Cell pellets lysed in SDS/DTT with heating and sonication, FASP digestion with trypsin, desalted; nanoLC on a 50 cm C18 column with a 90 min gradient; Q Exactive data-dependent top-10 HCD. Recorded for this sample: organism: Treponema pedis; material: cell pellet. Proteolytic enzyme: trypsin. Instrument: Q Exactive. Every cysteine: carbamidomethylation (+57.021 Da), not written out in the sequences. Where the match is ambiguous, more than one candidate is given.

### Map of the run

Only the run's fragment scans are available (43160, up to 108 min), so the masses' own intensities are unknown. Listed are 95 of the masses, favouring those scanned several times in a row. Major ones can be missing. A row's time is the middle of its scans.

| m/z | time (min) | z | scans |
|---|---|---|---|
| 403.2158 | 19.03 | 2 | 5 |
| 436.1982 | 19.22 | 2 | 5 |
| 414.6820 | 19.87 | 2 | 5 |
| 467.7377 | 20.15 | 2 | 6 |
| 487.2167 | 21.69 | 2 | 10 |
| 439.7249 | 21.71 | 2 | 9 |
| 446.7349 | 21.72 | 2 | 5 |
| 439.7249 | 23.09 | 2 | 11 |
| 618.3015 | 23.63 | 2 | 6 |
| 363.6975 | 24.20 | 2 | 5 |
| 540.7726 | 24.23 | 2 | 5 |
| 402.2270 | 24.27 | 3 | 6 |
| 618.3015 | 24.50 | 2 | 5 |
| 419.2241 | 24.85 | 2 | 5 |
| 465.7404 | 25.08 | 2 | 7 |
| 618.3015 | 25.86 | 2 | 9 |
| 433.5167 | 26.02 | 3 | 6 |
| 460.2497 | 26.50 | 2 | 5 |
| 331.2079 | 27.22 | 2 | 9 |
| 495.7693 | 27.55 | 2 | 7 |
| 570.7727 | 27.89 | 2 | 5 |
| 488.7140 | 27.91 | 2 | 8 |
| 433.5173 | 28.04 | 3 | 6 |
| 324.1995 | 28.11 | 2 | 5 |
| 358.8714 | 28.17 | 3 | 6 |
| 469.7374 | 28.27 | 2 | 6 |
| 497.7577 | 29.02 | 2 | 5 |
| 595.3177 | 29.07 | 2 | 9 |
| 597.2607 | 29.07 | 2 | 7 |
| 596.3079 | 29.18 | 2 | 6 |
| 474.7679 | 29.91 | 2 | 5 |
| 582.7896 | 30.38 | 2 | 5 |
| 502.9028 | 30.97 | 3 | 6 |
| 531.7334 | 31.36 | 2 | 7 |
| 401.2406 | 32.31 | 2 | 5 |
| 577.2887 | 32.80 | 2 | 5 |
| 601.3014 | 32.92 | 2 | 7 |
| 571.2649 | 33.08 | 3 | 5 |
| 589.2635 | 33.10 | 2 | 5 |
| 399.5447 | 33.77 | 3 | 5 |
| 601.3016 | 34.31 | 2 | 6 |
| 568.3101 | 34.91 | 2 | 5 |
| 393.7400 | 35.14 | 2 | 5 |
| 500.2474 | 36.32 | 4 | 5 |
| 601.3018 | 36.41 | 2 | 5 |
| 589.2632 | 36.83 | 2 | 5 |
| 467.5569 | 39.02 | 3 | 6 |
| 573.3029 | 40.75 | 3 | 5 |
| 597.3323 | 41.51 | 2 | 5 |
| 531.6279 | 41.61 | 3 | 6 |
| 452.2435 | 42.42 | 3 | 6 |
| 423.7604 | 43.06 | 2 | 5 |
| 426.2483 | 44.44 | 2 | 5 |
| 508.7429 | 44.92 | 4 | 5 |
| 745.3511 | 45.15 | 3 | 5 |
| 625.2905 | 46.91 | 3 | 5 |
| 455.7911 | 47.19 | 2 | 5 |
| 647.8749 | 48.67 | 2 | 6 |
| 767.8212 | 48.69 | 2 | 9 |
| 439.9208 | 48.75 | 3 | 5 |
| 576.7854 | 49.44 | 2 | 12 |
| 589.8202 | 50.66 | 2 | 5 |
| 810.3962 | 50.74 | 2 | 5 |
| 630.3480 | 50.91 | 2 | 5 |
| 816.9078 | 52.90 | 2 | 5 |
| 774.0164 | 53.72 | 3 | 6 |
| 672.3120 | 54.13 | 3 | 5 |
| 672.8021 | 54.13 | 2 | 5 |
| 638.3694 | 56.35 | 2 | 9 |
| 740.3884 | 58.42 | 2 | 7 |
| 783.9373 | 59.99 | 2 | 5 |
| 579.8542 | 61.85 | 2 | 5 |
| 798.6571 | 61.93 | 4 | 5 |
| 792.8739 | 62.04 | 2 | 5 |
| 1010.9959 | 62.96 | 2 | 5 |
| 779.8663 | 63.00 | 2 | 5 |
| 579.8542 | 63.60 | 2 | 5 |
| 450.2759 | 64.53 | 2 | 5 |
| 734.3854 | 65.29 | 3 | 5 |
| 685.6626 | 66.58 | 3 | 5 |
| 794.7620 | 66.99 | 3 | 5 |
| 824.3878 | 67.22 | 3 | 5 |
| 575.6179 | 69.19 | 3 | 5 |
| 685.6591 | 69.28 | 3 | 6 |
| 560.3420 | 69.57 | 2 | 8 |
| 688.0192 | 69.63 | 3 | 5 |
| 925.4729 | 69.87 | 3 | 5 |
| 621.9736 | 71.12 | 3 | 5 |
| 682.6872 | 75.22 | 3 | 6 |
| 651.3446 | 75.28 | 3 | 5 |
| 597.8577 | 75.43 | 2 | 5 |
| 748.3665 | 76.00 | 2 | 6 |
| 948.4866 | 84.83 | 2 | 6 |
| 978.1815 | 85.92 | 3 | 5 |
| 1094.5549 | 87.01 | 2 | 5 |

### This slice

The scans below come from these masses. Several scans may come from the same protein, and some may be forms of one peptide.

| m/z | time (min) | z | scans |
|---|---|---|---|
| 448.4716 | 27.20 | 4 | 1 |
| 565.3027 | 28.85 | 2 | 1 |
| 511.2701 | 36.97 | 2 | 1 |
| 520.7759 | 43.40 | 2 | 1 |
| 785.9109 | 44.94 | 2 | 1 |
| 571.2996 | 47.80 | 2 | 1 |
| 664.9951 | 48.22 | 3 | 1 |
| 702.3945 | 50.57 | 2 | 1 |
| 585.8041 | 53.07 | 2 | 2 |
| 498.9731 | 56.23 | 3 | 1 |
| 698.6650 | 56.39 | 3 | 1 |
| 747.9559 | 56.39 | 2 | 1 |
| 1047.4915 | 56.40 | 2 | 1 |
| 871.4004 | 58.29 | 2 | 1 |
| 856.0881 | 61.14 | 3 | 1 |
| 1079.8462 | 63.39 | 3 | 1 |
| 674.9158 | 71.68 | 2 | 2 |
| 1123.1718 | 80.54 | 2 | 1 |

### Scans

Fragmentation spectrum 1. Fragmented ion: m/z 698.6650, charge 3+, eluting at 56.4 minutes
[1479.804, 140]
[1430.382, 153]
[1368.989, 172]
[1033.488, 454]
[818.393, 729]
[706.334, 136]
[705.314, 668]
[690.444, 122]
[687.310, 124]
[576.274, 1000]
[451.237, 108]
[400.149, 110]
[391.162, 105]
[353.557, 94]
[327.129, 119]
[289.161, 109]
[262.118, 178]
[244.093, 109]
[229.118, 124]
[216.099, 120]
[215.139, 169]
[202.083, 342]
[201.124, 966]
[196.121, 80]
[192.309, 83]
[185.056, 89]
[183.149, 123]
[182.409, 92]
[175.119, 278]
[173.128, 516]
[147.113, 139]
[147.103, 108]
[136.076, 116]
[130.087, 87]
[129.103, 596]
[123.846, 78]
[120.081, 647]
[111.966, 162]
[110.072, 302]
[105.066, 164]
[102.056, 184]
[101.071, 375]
Likeliest peptide: SNENFLDLQSQLEGTENR (0.90)
Assigned peaks: 101.071 (immonium Q); 102.056 (immonium E); 120.081 (immonium F); 175.119 (y1); 185.056 (b2-NH3); 201.124 (int(LD-CO)); 202.083 (b2); 216.099 (int(QS)); 229.118 (int(LD)); 244.093 (int(NE)); 262.118 (int(NF)); 289.161 (y2); 391.162 (int(ENF)); 576.274 (y5); 687.310 (b6-H2O); 705.314 (b6); 818.393 (y7); 1033.488 (y9)

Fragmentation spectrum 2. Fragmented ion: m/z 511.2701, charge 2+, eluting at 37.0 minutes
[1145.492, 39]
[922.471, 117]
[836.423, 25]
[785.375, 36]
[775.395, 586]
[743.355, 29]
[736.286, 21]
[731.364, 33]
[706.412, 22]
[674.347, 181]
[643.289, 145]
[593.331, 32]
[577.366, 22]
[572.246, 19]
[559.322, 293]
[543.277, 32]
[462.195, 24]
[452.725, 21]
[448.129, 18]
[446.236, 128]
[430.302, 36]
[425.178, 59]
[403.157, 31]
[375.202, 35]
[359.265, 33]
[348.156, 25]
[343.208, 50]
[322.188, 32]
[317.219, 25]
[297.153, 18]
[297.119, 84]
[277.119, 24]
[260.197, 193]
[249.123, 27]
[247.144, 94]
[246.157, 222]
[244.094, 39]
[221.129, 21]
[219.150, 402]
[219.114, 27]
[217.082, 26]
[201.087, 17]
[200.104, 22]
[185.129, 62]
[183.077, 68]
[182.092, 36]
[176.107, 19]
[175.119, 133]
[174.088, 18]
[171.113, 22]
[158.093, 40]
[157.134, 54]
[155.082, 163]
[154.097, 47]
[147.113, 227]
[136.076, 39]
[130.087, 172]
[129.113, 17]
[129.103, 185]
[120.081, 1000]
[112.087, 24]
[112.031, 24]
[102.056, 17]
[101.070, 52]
Likeliest peptide: VFTDLAEAR (0.99)
Assigned peaks: 102.056 (immonium E); 112.087 (immonium R-NH3); 120.081 (immonium F); 129.113 (immonium R); 157.134 (int(LA-CO)); 158.093 (y1-NH3); 175.119 (y1); 183.077 (int(AE-H2O)); 185.129 (int(LA)); 201.087 (int(AE)); 217.082 (int(TD)); 219.150 (a2); 221.129 (int(FT-CO)); 246.157 (y2); 247.144 (b2); 249.123 (int(FT)); 375.202 (y3); 446.236 (y4); 559.322 (y5); 674.347 (y6); 775.395 (y7); 922.471 (y8)

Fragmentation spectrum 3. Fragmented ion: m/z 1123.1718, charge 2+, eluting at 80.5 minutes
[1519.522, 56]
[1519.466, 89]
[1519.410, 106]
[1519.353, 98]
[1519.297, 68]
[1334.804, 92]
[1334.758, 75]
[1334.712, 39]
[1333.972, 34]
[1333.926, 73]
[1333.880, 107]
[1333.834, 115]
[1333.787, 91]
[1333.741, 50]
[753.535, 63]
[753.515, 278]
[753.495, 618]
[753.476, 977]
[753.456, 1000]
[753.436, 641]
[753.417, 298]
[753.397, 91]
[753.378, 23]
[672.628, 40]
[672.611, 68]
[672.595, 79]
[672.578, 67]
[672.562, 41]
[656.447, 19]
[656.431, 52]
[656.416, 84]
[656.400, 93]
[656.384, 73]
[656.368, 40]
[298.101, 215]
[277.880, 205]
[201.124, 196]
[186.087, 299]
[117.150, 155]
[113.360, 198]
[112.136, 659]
Likeliest peptide: unknown

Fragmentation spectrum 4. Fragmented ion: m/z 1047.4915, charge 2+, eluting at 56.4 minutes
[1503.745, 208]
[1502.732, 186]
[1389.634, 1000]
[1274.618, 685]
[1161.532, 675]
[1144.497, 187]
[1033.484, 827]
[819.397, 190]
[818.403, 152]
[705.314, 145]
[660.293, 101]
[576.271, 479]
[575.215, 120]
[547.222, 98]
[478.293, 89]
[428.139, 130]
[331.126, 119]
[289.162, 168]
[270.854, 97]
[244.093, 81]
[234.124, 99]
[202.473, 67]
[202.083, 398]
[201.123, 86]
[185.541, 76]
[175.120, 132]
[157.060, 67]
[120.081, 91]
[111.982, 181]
The same neutral mass as scan 1, at another charge and at about the same time. Recurring here: scan 1's b2, b6, y1, y2, y5, y7 and y9.
Likeliest peptide: SNENFLDLQSQLEGTENR (0.99)
Assigned peaks: 120.081 (immonium F); 175.120 (y1); 202.083 (b2); 244.093 (int(NE)); 289.162 (y2); 331.126 (b3); 428.139 (b4-NH3); 575.215 (b5-NH3); 576.271 (y5); 705.314 (b6); 818.403 (y7); 1033.484 (y9); 1144.497 (y10-NH3); 1161.532 (y10); 1274.618 (y11); 1389.634 (y12); 1502.732 (y13); 1503.745 (y13 iso1)

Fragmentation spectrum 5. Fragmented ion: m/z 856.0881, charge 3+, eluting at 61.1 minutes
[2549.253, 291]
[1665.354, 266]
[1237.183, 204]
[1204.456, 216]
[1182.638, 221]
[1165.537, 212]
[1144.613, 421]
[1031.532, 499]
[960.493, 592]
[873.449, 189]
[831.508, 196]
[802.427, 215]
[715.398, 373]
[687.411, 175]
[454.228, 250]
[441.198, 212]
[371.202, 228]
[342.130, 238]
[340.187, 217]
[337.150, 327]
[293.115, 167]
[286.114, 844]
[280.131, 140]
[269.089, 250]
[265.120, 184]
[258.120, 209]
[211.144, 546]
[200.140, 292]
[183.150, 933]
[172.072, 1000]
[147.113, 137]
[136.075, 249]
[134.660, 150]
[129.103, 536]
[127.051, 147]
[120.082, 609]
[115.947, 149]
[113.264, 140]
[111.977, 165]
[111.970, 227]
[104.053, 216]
Likeliest peptide: GNNIEYMPIENFLASASPDEVKK (0.90)
Assigned peaks: 104.053 (immonium M); 120.082 (immonium F); 129.103 (y1-H2O); 136.075 (immonium Y); 147.113 (y1); 172.072 (b2); 183.150 (int(PI-CO)); 211.144 (int(PI)); 258.120 (a3); 265.120 (int(EY-CO)); 269.089 (b3-NH3); 286.114 (b3); 293.115 (int(EY)); 340.187 (int(PIE)); 342.130 (int(PDE)); 441.198 (int(PDEV)); 454.228 (int(PIEN)); 715.398 (y6); 802.427 (y7); 960.493 (y9); 1031.532 (y10); 1144.613 (y11)

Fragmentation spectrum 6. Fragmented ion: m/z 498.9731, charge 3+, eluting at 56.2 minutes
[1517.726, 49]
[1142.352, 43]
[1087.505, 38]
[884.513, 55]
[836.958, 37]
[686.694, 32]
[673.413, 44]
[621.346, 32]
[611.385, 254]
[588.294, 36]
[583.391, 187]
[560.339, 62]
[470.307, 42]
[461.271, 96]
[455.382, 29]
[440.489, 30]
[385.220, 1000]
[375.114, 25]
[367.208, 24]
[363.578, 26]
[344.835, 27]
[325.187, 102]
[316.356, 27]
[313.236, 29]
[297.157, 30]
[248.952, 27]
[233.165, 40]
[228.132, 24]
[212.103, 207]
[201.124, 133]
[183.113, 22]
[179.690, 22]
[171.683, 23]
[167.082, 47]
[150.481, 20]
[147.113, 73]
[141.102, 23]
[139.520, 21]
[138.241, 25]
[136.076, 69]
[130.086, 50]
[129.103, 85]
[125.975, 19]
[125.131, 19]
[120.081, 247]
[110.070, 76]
Likeliest peptide: RLDLIPNLVNTVK (0.99)
Assigned peaks: 129.103 (y1-H2O); 130.086 (y1-NH3); 147.113 (y1); 183.113 (int(TV-H2O)); 201.124 (int(TV)); 212.103 (int(PN)); 228.132 (int(NL)); 325.187 (int(IPN)); 367.208 (b3-H2O); 385.220 (b3); 461.271 (y4); 560.339 (y5); 583.391 (a5); 611.385 (b5); 673.413 (y6); 884.513 (y8)

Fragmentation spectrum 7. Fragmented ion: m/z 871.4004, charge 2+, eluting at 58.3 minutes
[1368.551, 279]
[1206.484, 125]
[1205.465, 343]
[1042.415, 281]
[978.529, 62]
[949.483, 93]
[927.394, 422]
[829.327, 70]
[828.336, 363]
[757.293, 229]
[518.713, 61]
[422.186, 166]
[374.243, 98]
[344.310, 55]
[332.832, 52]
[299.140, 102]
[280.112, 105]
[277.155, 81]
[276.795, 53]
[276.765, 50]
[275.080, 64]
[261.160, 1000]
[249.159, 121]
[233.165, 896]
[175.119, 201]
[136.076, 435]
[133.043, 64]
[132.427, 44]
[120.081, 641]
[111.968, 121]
Likeliest peptide: IFLYYDVAGYDCSR (0.99)
Assigned peaks: 120.081 (immonium F); 133.043 (immonium C(cam)); 136.076 (immonium Y); 175.119 (y1); 233.165 (a2); 249.159 (int(LY-CO)); 261.160 (b2); 277.155 (int(LY)); 374.243 (b3); 422.186 (y3); 757.293 (y6); 828.336 (y7); 927.394 (y8); 1042.415 (y9); 1205.465 (y10); 1368.551 (y11)

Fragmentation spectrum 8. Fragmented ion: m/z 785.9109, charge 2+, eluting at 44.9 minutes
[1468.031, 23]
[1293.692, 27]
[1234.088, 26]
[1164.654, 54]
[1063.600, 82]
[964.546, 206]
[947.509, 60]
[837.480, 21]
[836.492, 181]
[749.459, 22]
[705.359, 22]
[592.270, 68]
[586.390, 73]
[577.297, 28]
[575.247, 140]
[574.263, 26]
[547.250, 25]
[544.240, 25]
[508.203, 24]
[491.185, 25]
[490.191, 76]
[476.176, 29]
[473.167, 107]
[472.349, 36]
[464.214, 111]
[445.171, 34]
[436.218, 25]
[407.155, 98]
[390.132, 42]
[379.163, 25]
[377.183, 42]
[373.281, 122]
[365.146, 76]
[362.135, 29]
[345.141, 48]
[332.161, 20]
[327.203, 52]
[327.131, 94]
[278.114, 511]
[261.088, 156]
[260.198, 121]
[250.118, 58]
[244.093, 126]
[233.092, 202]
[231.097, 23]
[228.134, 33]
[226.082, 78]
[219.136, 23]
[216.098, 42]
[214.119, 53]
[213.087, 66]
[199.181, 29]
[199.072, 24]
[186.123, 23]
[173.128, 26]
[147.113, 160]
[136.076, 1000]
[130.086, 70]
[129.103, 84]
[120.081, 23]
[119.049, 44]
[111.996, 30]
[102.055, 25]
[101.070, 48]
Likeliest peptide: YNETVQSYNVLIK (0.99)
Assigned peaks: 101.070 (immonium Q); 102.055 (immonium E); 129.103 (y1-H2O); 130.086 (y1-NH3); 136.076 (immonium Y); 147.113 (y1); 186.123 (int(NV-CO)); 213.087 (int(ET-H2O)); 214.119 (int(NV)); 216.098 (int(QS)); 226.082 (int(NE-H2O)); 228.134 (int(VQ)); 231.097 (int(ET)); 244.093 (int(NE)); 250.118 (a2); 260.198 (y2); 261.088 (b2-NH3); 278.114 (b2); 327.131 (int(NET-H2O)); 327.203 (int(NVL)); 345.141 (int(NET)); 365.146 (int(SYN)); 373.281 (y3); 377.183 (int(YNV)); 379.163 (a3); 390.132 (b3-NH3); 407.155 (b3); 464.214 (int(SYNV)); 472.349 (y4); 490.191 (b4-H2O); 491.185 (b4-NH3); 508.203 (b4); 586.390 (y5); 749.459 (y6); 836.492 (y7); 947.509 (y8-NH3); 964.546 (y8); 1063.600 (y9); 1164.654 (y10); 1293.692 (y11)

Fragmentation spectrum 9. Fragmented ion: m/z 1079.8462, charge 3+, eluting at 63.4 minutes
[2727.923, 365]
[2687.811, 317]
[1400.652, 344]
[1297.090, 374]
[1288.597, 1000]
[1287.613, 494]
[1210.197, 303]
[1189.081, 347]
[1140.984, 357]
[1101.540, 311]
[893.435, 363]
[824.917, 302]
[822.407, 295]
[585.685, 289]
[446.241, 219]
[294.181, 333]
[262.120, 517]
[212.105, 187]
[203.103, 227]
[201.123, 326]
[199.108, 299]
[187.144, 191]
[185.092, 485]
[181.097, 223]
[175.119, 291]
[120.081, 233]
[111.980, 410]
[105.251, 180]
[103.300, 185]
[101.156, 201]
Likeliest peptide: TTVGATIPTIFCDEDDVIGEHAASFEAVNR via the M+2 peak (0.60)
Assigned peaks: 120.081 (immonium F); 175.119 (y1); 185.092 (b2-H2O); 203.103 (b2); 822.407 (y7); 893.435 (y8); 1101.540 (y10); 1140.984 (y20^2); 1287.613 (y12)

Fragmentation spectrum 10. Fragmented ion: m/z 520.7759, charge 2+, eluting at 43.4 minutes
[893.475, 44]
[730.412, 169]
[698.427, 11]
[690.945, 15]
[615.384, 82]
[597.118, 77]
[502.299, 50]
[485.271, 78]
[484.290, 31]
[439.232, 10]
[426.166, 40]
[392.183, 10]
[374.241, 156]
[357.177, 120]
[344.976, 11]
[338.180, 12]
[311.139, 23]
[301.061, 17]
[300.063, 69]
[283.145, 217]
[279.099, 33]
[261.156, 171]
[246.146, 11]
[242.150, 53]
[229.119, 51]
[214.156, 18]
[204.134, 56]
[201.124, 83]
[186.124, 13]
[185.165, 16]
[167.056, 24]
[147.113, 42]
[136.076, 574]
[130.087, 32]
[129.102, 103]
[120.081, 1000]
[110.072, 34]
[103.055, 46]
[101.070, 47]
Likeliest peptide: FYDIQLGGK (0.99)
Assigned peaks: 101.070 (immonium Q); 120.081 (immonium F); 129.102 (y1-H2O); 130.087 (y1-NH3); 136.076 (immonium Y); 147.113 (y1); 186.124 (y2-H2O); 201.124 (int(DI-CO)); 204.134 (y2); 214.156 (int(IQ-CO)); 229.119 (int(DI)); 242.150 (int(IQ)); 261.156 (y3); 279.099 (int(YD)); 283.145 (a2); 311.139 (b2); 357.177 (int(DIQ)); 374.241 (y4); 392.183 (int(YDI)); 426.166 (b3); 485.271 (y5-NH3); 502.299 (y5); 615.384 (y6); 730.412 (y7); 893.475 (y8)

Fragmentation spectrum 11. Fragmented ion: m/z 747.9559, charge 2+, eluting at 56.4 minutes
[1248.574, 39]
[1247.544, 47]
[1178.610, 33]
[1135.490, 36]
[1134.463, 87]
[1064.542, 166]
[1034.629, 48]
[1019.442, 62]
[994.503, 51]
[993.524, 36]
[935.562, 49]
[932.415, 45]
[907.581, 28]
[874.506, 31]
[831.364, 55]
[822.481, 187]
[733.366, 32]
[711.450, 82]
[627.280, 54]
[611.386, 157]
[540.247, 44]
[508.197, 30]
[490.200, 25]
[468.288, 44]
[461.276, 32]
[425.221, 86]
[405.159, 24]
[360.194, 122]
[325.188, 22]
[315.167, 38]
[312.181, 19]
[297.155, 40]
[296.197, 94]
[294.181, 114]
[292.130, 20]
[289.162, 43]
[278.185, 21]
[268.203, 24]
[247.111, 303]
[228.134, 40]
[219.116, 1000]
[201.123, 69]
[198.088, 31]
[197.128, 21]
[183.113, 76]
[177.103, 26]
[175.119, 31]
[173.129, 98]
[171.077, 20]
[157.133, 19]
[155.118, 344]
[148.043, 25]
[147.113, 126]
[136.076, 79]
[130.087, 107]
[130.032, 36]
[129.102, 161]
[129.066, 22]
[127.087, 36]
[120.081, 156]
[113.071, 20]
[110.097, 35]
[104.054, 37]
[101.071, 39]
The same neutral mass as scan 6, in a different charge state and at about the same time. The peaks in common include that scan's b5, y1 and y4.
Likeliest peptide: RLDLIPNLVNTVK (0.90)
Assigned peaks: 129.102 (y1-H2O); 130.087 (y1-NH3); 147.113 (y1); 461.276 (y4); 468.288 (b8^2); 611.386 (b5); 822.481 (b7); 935.562 (b8); 1034.629 (b9)
Probable co-eluting peptide: M[+15.9949]VIDSTGFSDMFK, charge 2, m/z 747.34; its peaks: 247.111 (b2); 294.181 (y2); 360.194 (b3); 425.221 (y3); 540.247 (y4); 627.280 (y5); 831.364 (y7); 932.415 (y8); 1019.442 (y9)

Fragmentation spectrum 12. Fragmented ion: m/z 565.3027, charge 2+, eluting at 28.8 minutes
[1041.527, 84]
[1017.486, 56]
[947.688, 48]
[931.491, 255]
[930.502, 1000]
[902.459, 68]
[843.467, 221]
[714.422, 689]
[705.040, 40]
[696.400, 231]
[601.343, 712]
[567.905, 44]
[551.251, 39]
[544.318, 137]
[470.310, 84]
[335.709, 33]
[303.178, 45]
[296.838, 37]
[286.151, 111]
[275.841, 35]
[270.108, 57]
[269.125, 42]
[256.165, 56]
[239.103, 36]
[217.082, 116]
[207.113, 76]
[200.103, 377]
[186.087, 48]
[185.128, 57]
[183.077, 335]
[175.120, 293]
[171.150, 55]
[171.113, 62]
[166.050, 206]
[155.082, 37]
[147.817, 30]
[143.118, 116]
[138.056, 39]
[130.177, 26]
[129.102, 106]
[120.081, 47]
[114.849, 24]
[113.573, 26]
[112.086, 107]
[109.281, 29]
Likeliest peptide: AQSELGGALQR (0.99)
Assigned peaks: 112.086 (immonium R-NH3); 143.118 (int(LG-CO)); 171.113 (int(LG)); 175.120 (y1); 183.077 (b2-NH3); 185.128 (int(AL)); 186.087 (int(GGA)); 200.103 (b2); 217.082 (int(SE)); 269.125 (b3-H2O); 270.108 (b3-NH3); 286.151 (y2-NH3); 303.178 (y2); 544.318 (y5); 601.343 (y6); 714.422 (y7); 843.467 (y8); 930.502 (y9); 1041.527 (y10-NH3)

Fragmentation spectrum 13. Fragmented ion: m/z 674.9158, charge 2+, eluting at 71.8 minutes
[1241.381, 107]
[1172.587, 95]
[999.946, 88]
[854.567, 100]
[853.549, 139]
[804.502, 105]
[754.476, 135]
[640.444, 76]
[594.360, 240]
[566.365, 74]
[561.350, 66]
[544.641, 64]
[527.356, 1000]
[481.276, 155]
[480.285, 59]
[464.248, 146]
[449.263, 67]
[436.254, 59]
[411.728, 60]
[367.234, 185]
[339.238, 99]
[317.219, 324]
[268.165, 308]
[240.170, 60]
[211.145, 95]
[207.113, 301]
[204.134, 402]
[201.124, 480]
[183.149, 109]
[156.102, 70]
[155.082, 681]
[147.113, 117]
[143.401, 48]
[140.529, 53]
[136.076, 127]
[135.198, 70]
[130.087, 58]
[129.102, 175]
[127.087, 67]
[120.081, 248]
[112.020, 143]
Likeliest peptide: DIPGLVNIPILGK (0.99)
Assigned peaks: 129.102 (y1-H2O); 130.087 (y1-NH3); 147.113 (y1); 201.124 (a2); 204.134 (y2); 268.165 (int(IPG)); 317.219 (y3); 367.234 (int(PGLV)); 481.276 (int(PGLVN)); 527.356 (y5); 594.360 (int(PGLVNI)); 640.444 (y6); 754.476 (y7); 853.549 (y8)

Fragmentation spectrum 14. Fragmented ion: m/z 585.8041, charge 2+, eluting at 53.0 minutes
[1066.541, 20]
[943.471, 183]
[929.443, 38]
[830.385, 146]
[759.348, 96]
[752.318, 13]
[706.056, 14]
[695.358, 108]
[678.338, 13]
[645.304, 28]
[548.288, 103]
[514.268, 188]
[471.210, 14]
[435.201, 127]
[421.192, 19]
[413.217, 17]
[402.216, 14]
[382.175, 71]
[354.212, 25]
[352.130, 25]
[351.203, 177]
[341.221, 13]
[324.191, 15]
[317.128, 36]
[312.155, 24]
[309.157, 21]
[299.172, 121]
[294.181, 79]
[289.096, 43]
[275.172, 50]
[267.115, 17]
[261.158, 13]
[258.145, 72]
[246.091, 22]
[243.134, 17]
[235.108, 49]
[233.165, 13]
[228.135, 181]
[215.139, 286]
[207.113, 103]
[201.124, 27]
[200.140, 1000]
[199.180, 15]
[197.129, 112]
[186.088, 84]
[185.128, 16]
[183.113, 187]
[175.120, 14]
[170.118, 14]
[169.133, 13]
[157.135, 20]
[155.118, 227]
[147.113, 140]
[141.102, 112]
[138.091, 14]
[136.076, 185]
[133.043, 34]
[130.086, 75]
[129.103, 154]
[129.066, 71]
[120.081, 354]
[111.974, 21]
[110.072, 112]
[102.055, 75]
Likeliest peptide: NILANMYGFK (0.99)
Assigned peaks: 120.081 (immonium F); 129.103 (y1-H2O); 130.086 (y1-NH3); 136.076 (immonium Y); 147.113 (y1); 157.135 (int(LA-CO)); 185.128 (int(LA)); 186.088 (int(AN)); 200.140 (a2); 228.135 (b2); 246.091 (int(NM)); 294.181 (y2); 299.172 (int(LAN)); 317.128 (int(ANM)); 324.191 (b3-NH3); 341.221 (b3); 351.203 (y3); 352.130 (int(MYG)); 514.268 (y4); 645.304 (y5); 759.348 (y6); 830.385 (y7); 943.471 (y8)

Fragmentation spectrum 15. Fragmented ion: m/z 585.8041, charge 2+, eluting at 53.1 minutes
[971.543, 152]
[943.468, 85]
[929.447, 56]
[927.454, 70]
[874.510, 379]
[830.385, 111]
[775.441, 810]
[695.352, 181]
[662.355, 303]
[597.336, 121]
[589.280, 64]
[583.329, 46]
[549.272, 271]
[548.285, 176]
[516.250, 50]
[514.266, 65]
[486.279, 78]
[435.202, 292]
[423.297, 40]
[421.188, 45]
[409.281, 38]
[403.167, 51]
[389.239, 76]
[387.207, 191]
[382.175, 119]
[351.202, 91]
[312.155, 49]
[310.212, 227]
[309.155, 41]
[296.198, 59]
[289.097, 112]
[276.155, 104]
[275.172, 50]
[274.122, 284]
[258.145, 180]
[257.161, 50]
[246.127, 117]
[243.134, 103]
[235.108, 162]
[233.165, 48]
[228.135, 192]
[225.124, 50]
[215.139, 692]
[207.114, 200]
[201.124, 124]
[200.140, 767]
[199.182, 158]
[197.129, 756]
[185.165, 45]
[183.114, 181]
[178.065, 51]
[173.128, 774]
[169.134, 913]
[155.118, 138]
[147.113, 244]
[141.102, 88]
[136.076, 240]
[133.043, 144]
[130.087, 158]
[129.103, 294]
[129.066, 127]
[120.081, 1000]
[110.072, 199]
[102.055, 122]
Same precursor as scan 14 and at about the same time. The peaks in common include scan 14's b2, y1, y3, y4, y7 and y8.
Likeliest peptide: NILANMYGFK (0.99)
Assigned peaks: 120.081 (immonium F); 129.103 (y1-H2O); 130.087 (y1-NH3); 136.076 (immonium Y); 147.113 (y1); 200.140 (a2); 228.135 (b2); 351.202 (y3); 514.266 (y4); 830.385 (y7); 943.468 (y8)
Probable co-eluting peptide: SLPVILCIEK, charge 2, m/z 586.34; its peaks: 201.124 (b2); 276.155 (y2); 389.239 (y3); 549.272 (y4); 662.355 (y5); 775.441 (y6); 874.510 (y7)

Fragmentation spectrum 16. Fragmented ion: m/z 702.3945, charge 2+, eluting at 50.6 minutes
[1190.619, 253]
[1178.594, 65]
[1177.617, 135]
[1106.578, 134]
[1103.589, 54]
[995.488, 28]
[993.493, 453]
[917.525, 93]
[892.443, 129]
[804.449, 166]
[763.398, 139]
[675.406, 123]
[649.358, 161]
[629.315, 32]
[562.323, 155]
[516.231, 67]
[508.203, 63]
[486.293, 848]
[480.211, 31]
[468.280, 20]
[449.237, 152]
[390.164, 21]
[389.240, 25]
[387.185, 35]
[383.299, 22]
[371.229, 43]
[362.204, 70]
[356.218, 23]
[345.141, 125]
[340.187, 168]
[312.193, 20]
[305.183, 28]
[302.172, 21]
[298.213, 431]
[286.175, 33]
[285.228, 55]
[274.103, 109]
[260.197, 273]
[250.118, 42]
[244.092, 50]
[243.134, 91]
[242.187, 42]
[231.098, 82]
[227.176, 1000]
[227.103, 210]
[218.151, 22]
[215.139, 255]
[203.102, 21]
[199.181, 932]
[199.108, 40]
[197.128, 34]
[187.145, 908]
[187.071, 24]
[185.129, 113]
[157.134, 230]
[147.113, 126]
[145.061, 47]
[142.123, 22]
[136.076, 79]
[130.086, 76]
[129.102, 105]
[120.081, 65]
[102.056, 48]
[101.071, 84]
Likeliest peptide: LLAITENYPELK (0.99)
Assigned peaks: 102.056 (immonium E); 129.102 (y1-H2O); 130.086 (y1-NH3); 136.076 (immonium Y); 147.113 (y1); 157.134 (int(LA-CO)); 185.129 (int(LA)); 199.108 (int(PE-CO)); 199.181 (a2); 203.102 (int(TE-CO)); 227.103 (int(PE)); 227.176 (b2); 231.098 (int(TE)); 242.187 (y2-H2O); 243.134 (int(EL)); 244.092 (int(EN)); 260.197 (y2); 286.175 (int(AIT)); 298.213 (b3); 340.187 (int(PEL)); 345.141 (int(TEN)); 371.229 (y3-H2O); 389.240 (y3); 390.164 (int(YPE)); 468.280 (y4-H2O); 486.293 (y4); 508.203 (int(TENY)); 649.358 (y5); 763.398 (y6); 892.443 (y7); 993.493 (y8); 1106.578 (y9); 1177.617 (y10)
Probable co-eluting peptide: TLSGEIEILSGSAK, charge 2, m/z 702.88; its peaks: 215.139 (b2); 218.151 (y2); 302.172 (b3); 305.183 (y3); 362.204 (y4); 449.237 (y5); 562.323 (y6); 675.406 (y7); 804.449 (y8); 1103.589 (y11)

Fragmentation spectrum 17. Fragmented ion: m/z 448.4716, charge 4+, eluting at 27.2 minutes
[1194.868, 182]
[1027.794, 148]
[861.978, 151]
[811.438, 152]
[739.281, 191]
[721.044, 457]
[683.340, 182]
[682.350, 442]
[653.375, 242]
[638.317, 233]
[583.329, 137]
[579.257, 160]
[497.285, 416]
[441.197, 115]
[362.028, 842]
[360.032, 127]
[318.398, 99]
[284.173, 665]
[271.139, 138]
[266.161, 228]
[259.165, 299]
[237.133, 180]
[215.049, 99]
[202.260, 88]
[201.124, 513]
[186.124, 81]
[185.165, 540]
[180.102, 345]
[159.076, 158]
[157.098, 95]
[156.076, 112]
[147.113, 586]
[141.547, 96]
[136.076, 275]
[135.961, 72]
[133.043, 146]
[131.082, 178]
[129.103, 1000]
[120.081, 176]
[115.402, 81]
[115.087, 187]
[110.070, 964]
Likeliest peptide: ACGEHPSAVASAGVNVHK (0.90)
Assigned peaks: 110.070 (immonium H); 129.103 (y1-H2O); 133.043 (immonium C(cam)); 147.113 (y1); 266.161 (y2-H2O); 271.139 (int(GVN)); 284.173 (y2); 497.285 (y4); 653.375 (y6); 739.281 (b7); 811.438 (y8)

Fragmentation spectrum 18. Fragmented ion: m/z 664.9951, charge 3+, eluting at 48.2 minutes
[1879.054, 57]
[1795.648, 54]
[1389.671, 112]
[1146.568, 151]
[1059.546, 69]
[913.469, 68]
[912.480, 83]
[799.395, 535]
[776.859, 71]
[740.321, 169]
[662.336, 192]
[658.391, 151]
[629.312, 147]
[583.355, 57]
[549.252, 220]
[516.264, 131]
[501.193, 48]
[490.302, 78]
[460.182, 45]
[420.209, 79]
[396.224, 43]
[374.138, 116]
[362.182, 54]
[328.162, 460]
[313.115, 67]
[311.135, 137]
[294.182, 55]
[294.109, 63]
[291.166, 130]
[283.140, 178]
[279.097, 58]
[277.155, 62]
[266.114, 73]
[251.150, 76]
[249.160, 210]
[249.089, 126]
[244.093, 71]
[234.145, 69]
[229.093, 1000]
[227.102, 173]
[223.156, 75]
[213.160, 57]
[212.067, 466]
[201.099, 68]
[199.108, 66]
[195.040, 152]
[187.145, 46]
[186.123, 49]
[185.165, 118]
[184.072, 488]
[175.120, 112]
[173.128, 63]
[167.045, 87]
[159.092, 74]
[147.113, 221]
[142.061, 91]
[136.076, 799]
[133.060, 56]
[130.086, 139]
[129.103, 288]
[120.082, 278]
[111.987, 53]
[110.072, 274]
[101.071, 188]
Likeliest peptide: NNVLYDQSFIHIEEGSK (0.99)
Assigned peaks: 101.071 (immonium Q); 110.072 (immonium H); 120.082 (immonium F); 129.103 (y1-H2O); 130.086 (y1-NH3); 136.076 (immonium Y); 147.113 (y1); 185.165 (int(VL-CO)); 201.099 (a2); 212.067 (b2-NH3); 213.160 (int(VL)); 223.156 (int(IH-CO)); 229.093 (b2); 234.145 (y2); 244.093 (int(DQ)); 249.160 (int(LY-CO)); 251.150 (int(IH)); 277.155 (int(LY)); 279.097 (int(YD)); 291.166 (y3); 311.135 (b3-NH3); 328.162 (b3); 420.209 (y4); 549.252 (y5); 629.312 (y11-NH3^2); 662.336 (y6); 799.395 (y7); 912.480 (y8); 1059.546 (y9); 1389.671 (y12)

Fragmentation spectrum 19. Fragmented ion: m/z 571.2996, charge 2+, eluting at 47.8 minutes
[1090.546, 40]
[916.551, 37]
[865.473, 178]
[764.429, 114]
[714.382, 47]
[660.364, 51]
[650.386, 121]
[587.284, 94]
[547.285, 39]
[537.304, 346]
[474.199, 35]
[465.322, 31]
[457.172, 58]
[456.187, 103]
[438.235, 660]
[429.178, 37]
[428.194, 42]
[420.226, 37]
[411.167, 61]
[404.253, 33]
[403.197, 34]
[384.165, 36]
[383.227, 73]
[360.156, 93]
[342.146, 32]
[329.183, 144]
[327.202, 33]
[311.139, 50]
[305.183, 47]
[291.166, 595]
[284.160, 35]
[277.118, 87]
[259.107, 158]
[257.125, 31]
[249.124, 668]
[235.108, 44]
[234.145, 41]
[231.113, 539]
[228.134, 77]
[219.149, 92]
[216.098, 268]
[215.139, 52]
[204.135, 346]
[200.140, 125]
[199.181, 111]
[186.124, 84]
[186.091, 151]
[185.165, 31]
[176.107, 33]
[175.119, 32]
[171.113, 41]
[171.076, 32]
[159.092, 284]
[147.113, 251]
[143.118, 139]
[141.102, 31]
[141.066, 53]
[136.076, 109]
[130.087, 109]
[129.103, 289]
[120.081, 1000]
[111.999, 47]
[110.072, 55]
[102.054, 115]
Likeliest peptide: EFTNLVFSGK (0.99)
Assigned peaks: 102.054 (a1); 120.081 (immonium F); 129.103 (y1-H2O); 130.087 (y1-NH3); 147.113 (y1); 186.124 (y2-H2O); 200.140 (int(NL-CO)); 204.135 (y2); 216.098 (int(TN)); 228.134 (int(NL)); 235.108 (int(FS)); 249.124 (a2); 259.107 (b2-H2O); 277.118 (b2); 291.166 (y3); 327.202 (int(NLV)); 329.183 (int(TNL)); 360.156 (b3-H2O); 420.226 (y4-H2O); 438.235 (y4); 474.199 (b4-H2O); 537.304 (y5); 587.284 (b5-H2O); 650.386 (y6); 764.429 (y7); 865.473 (y8)

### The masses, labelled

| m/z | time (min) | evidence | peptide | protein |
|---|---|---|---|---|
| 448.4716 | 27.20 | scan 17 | ACGEHPSAVASAGVNVHK | ABC transporter permease (S6A8I9) |
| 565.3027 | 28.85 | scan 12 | AQSELGGALQR | LemA (S5ZQM4) |
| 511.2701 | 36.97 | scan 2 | VFTDLAEAR | LemA (S5ZQM4) |
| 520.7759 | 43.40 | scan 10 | FYDIQLGGK | sufD |
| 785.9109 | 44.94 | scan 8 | YNETVQSYNVLIK | LemA (S5ZQM4) |
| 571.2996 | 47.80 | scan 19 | EFTNLVFSGK | sufD |
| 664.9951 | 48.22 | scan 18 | NNVLYDQSFIHIEEGSK | sufD |
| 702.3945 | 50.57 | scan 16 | LLAITENYPELK | LemA (S5ZQM4) |
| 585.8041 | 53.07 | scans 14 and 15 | NILANMYGFK | LemA (S5ZQM4) |
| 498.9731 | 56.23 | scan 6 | RLDLIPNLVNTVK | LemA (S5ZQM4) |
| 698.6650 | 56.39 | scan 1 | SNENFLDLQSQLEGTENR | LemA (S5ZQM4) |
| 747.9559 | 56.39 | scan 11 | RLDLIPNLVNTVK | LemA (S5ZQM4) |
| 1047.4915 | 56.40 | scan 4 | SNENFLDLQSQLEGTENR | LemA (S5ZQM4) |
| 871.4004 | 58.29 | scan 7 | IFLYYDVAGYDCSR | sufD |
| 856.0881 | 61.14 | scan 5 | GNNIEYMPIENFLASASPDEVKK | sufD |
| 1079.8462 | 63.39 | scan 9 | TTVGATIPTIFCDEDDVIGEHAASFEAVNR via the M+2 peak (uncertain) | sufD, if the peptide is right |
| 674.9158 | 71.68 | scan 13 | DIPGLVNIPILGK | ABC transporter permease (S6A8I9) |
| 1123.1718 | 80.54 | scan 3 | unlabelled | - |

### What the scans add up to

- Scans 1, 2, 4, 6, 8, 11, 12, 14, 15 and 16: 7 peptides of LemA (TPE_2495, S5ZQM4, Treponema pedis). These scans cover residues 54-66, 75-83, 109-149, 157-169 and 174-183 of its 202 residues.
- Scans 5, 7, 10, 18 and 19: 5 peptides of FeS assembly protein SufD (sufD, S5ZV01, Treponema pedis). These scans cover residues 20-52, 109-125, 128-141 and 190-198 of its 370 residues. Scan 9 may belong here too.
- Scans 13 and 17: 2 peptides of ABC transporter permease (TPE_1414, S6A8I9, Treponema pedis). These scans cover residues 133-145 and 180-197 of its 310 residues.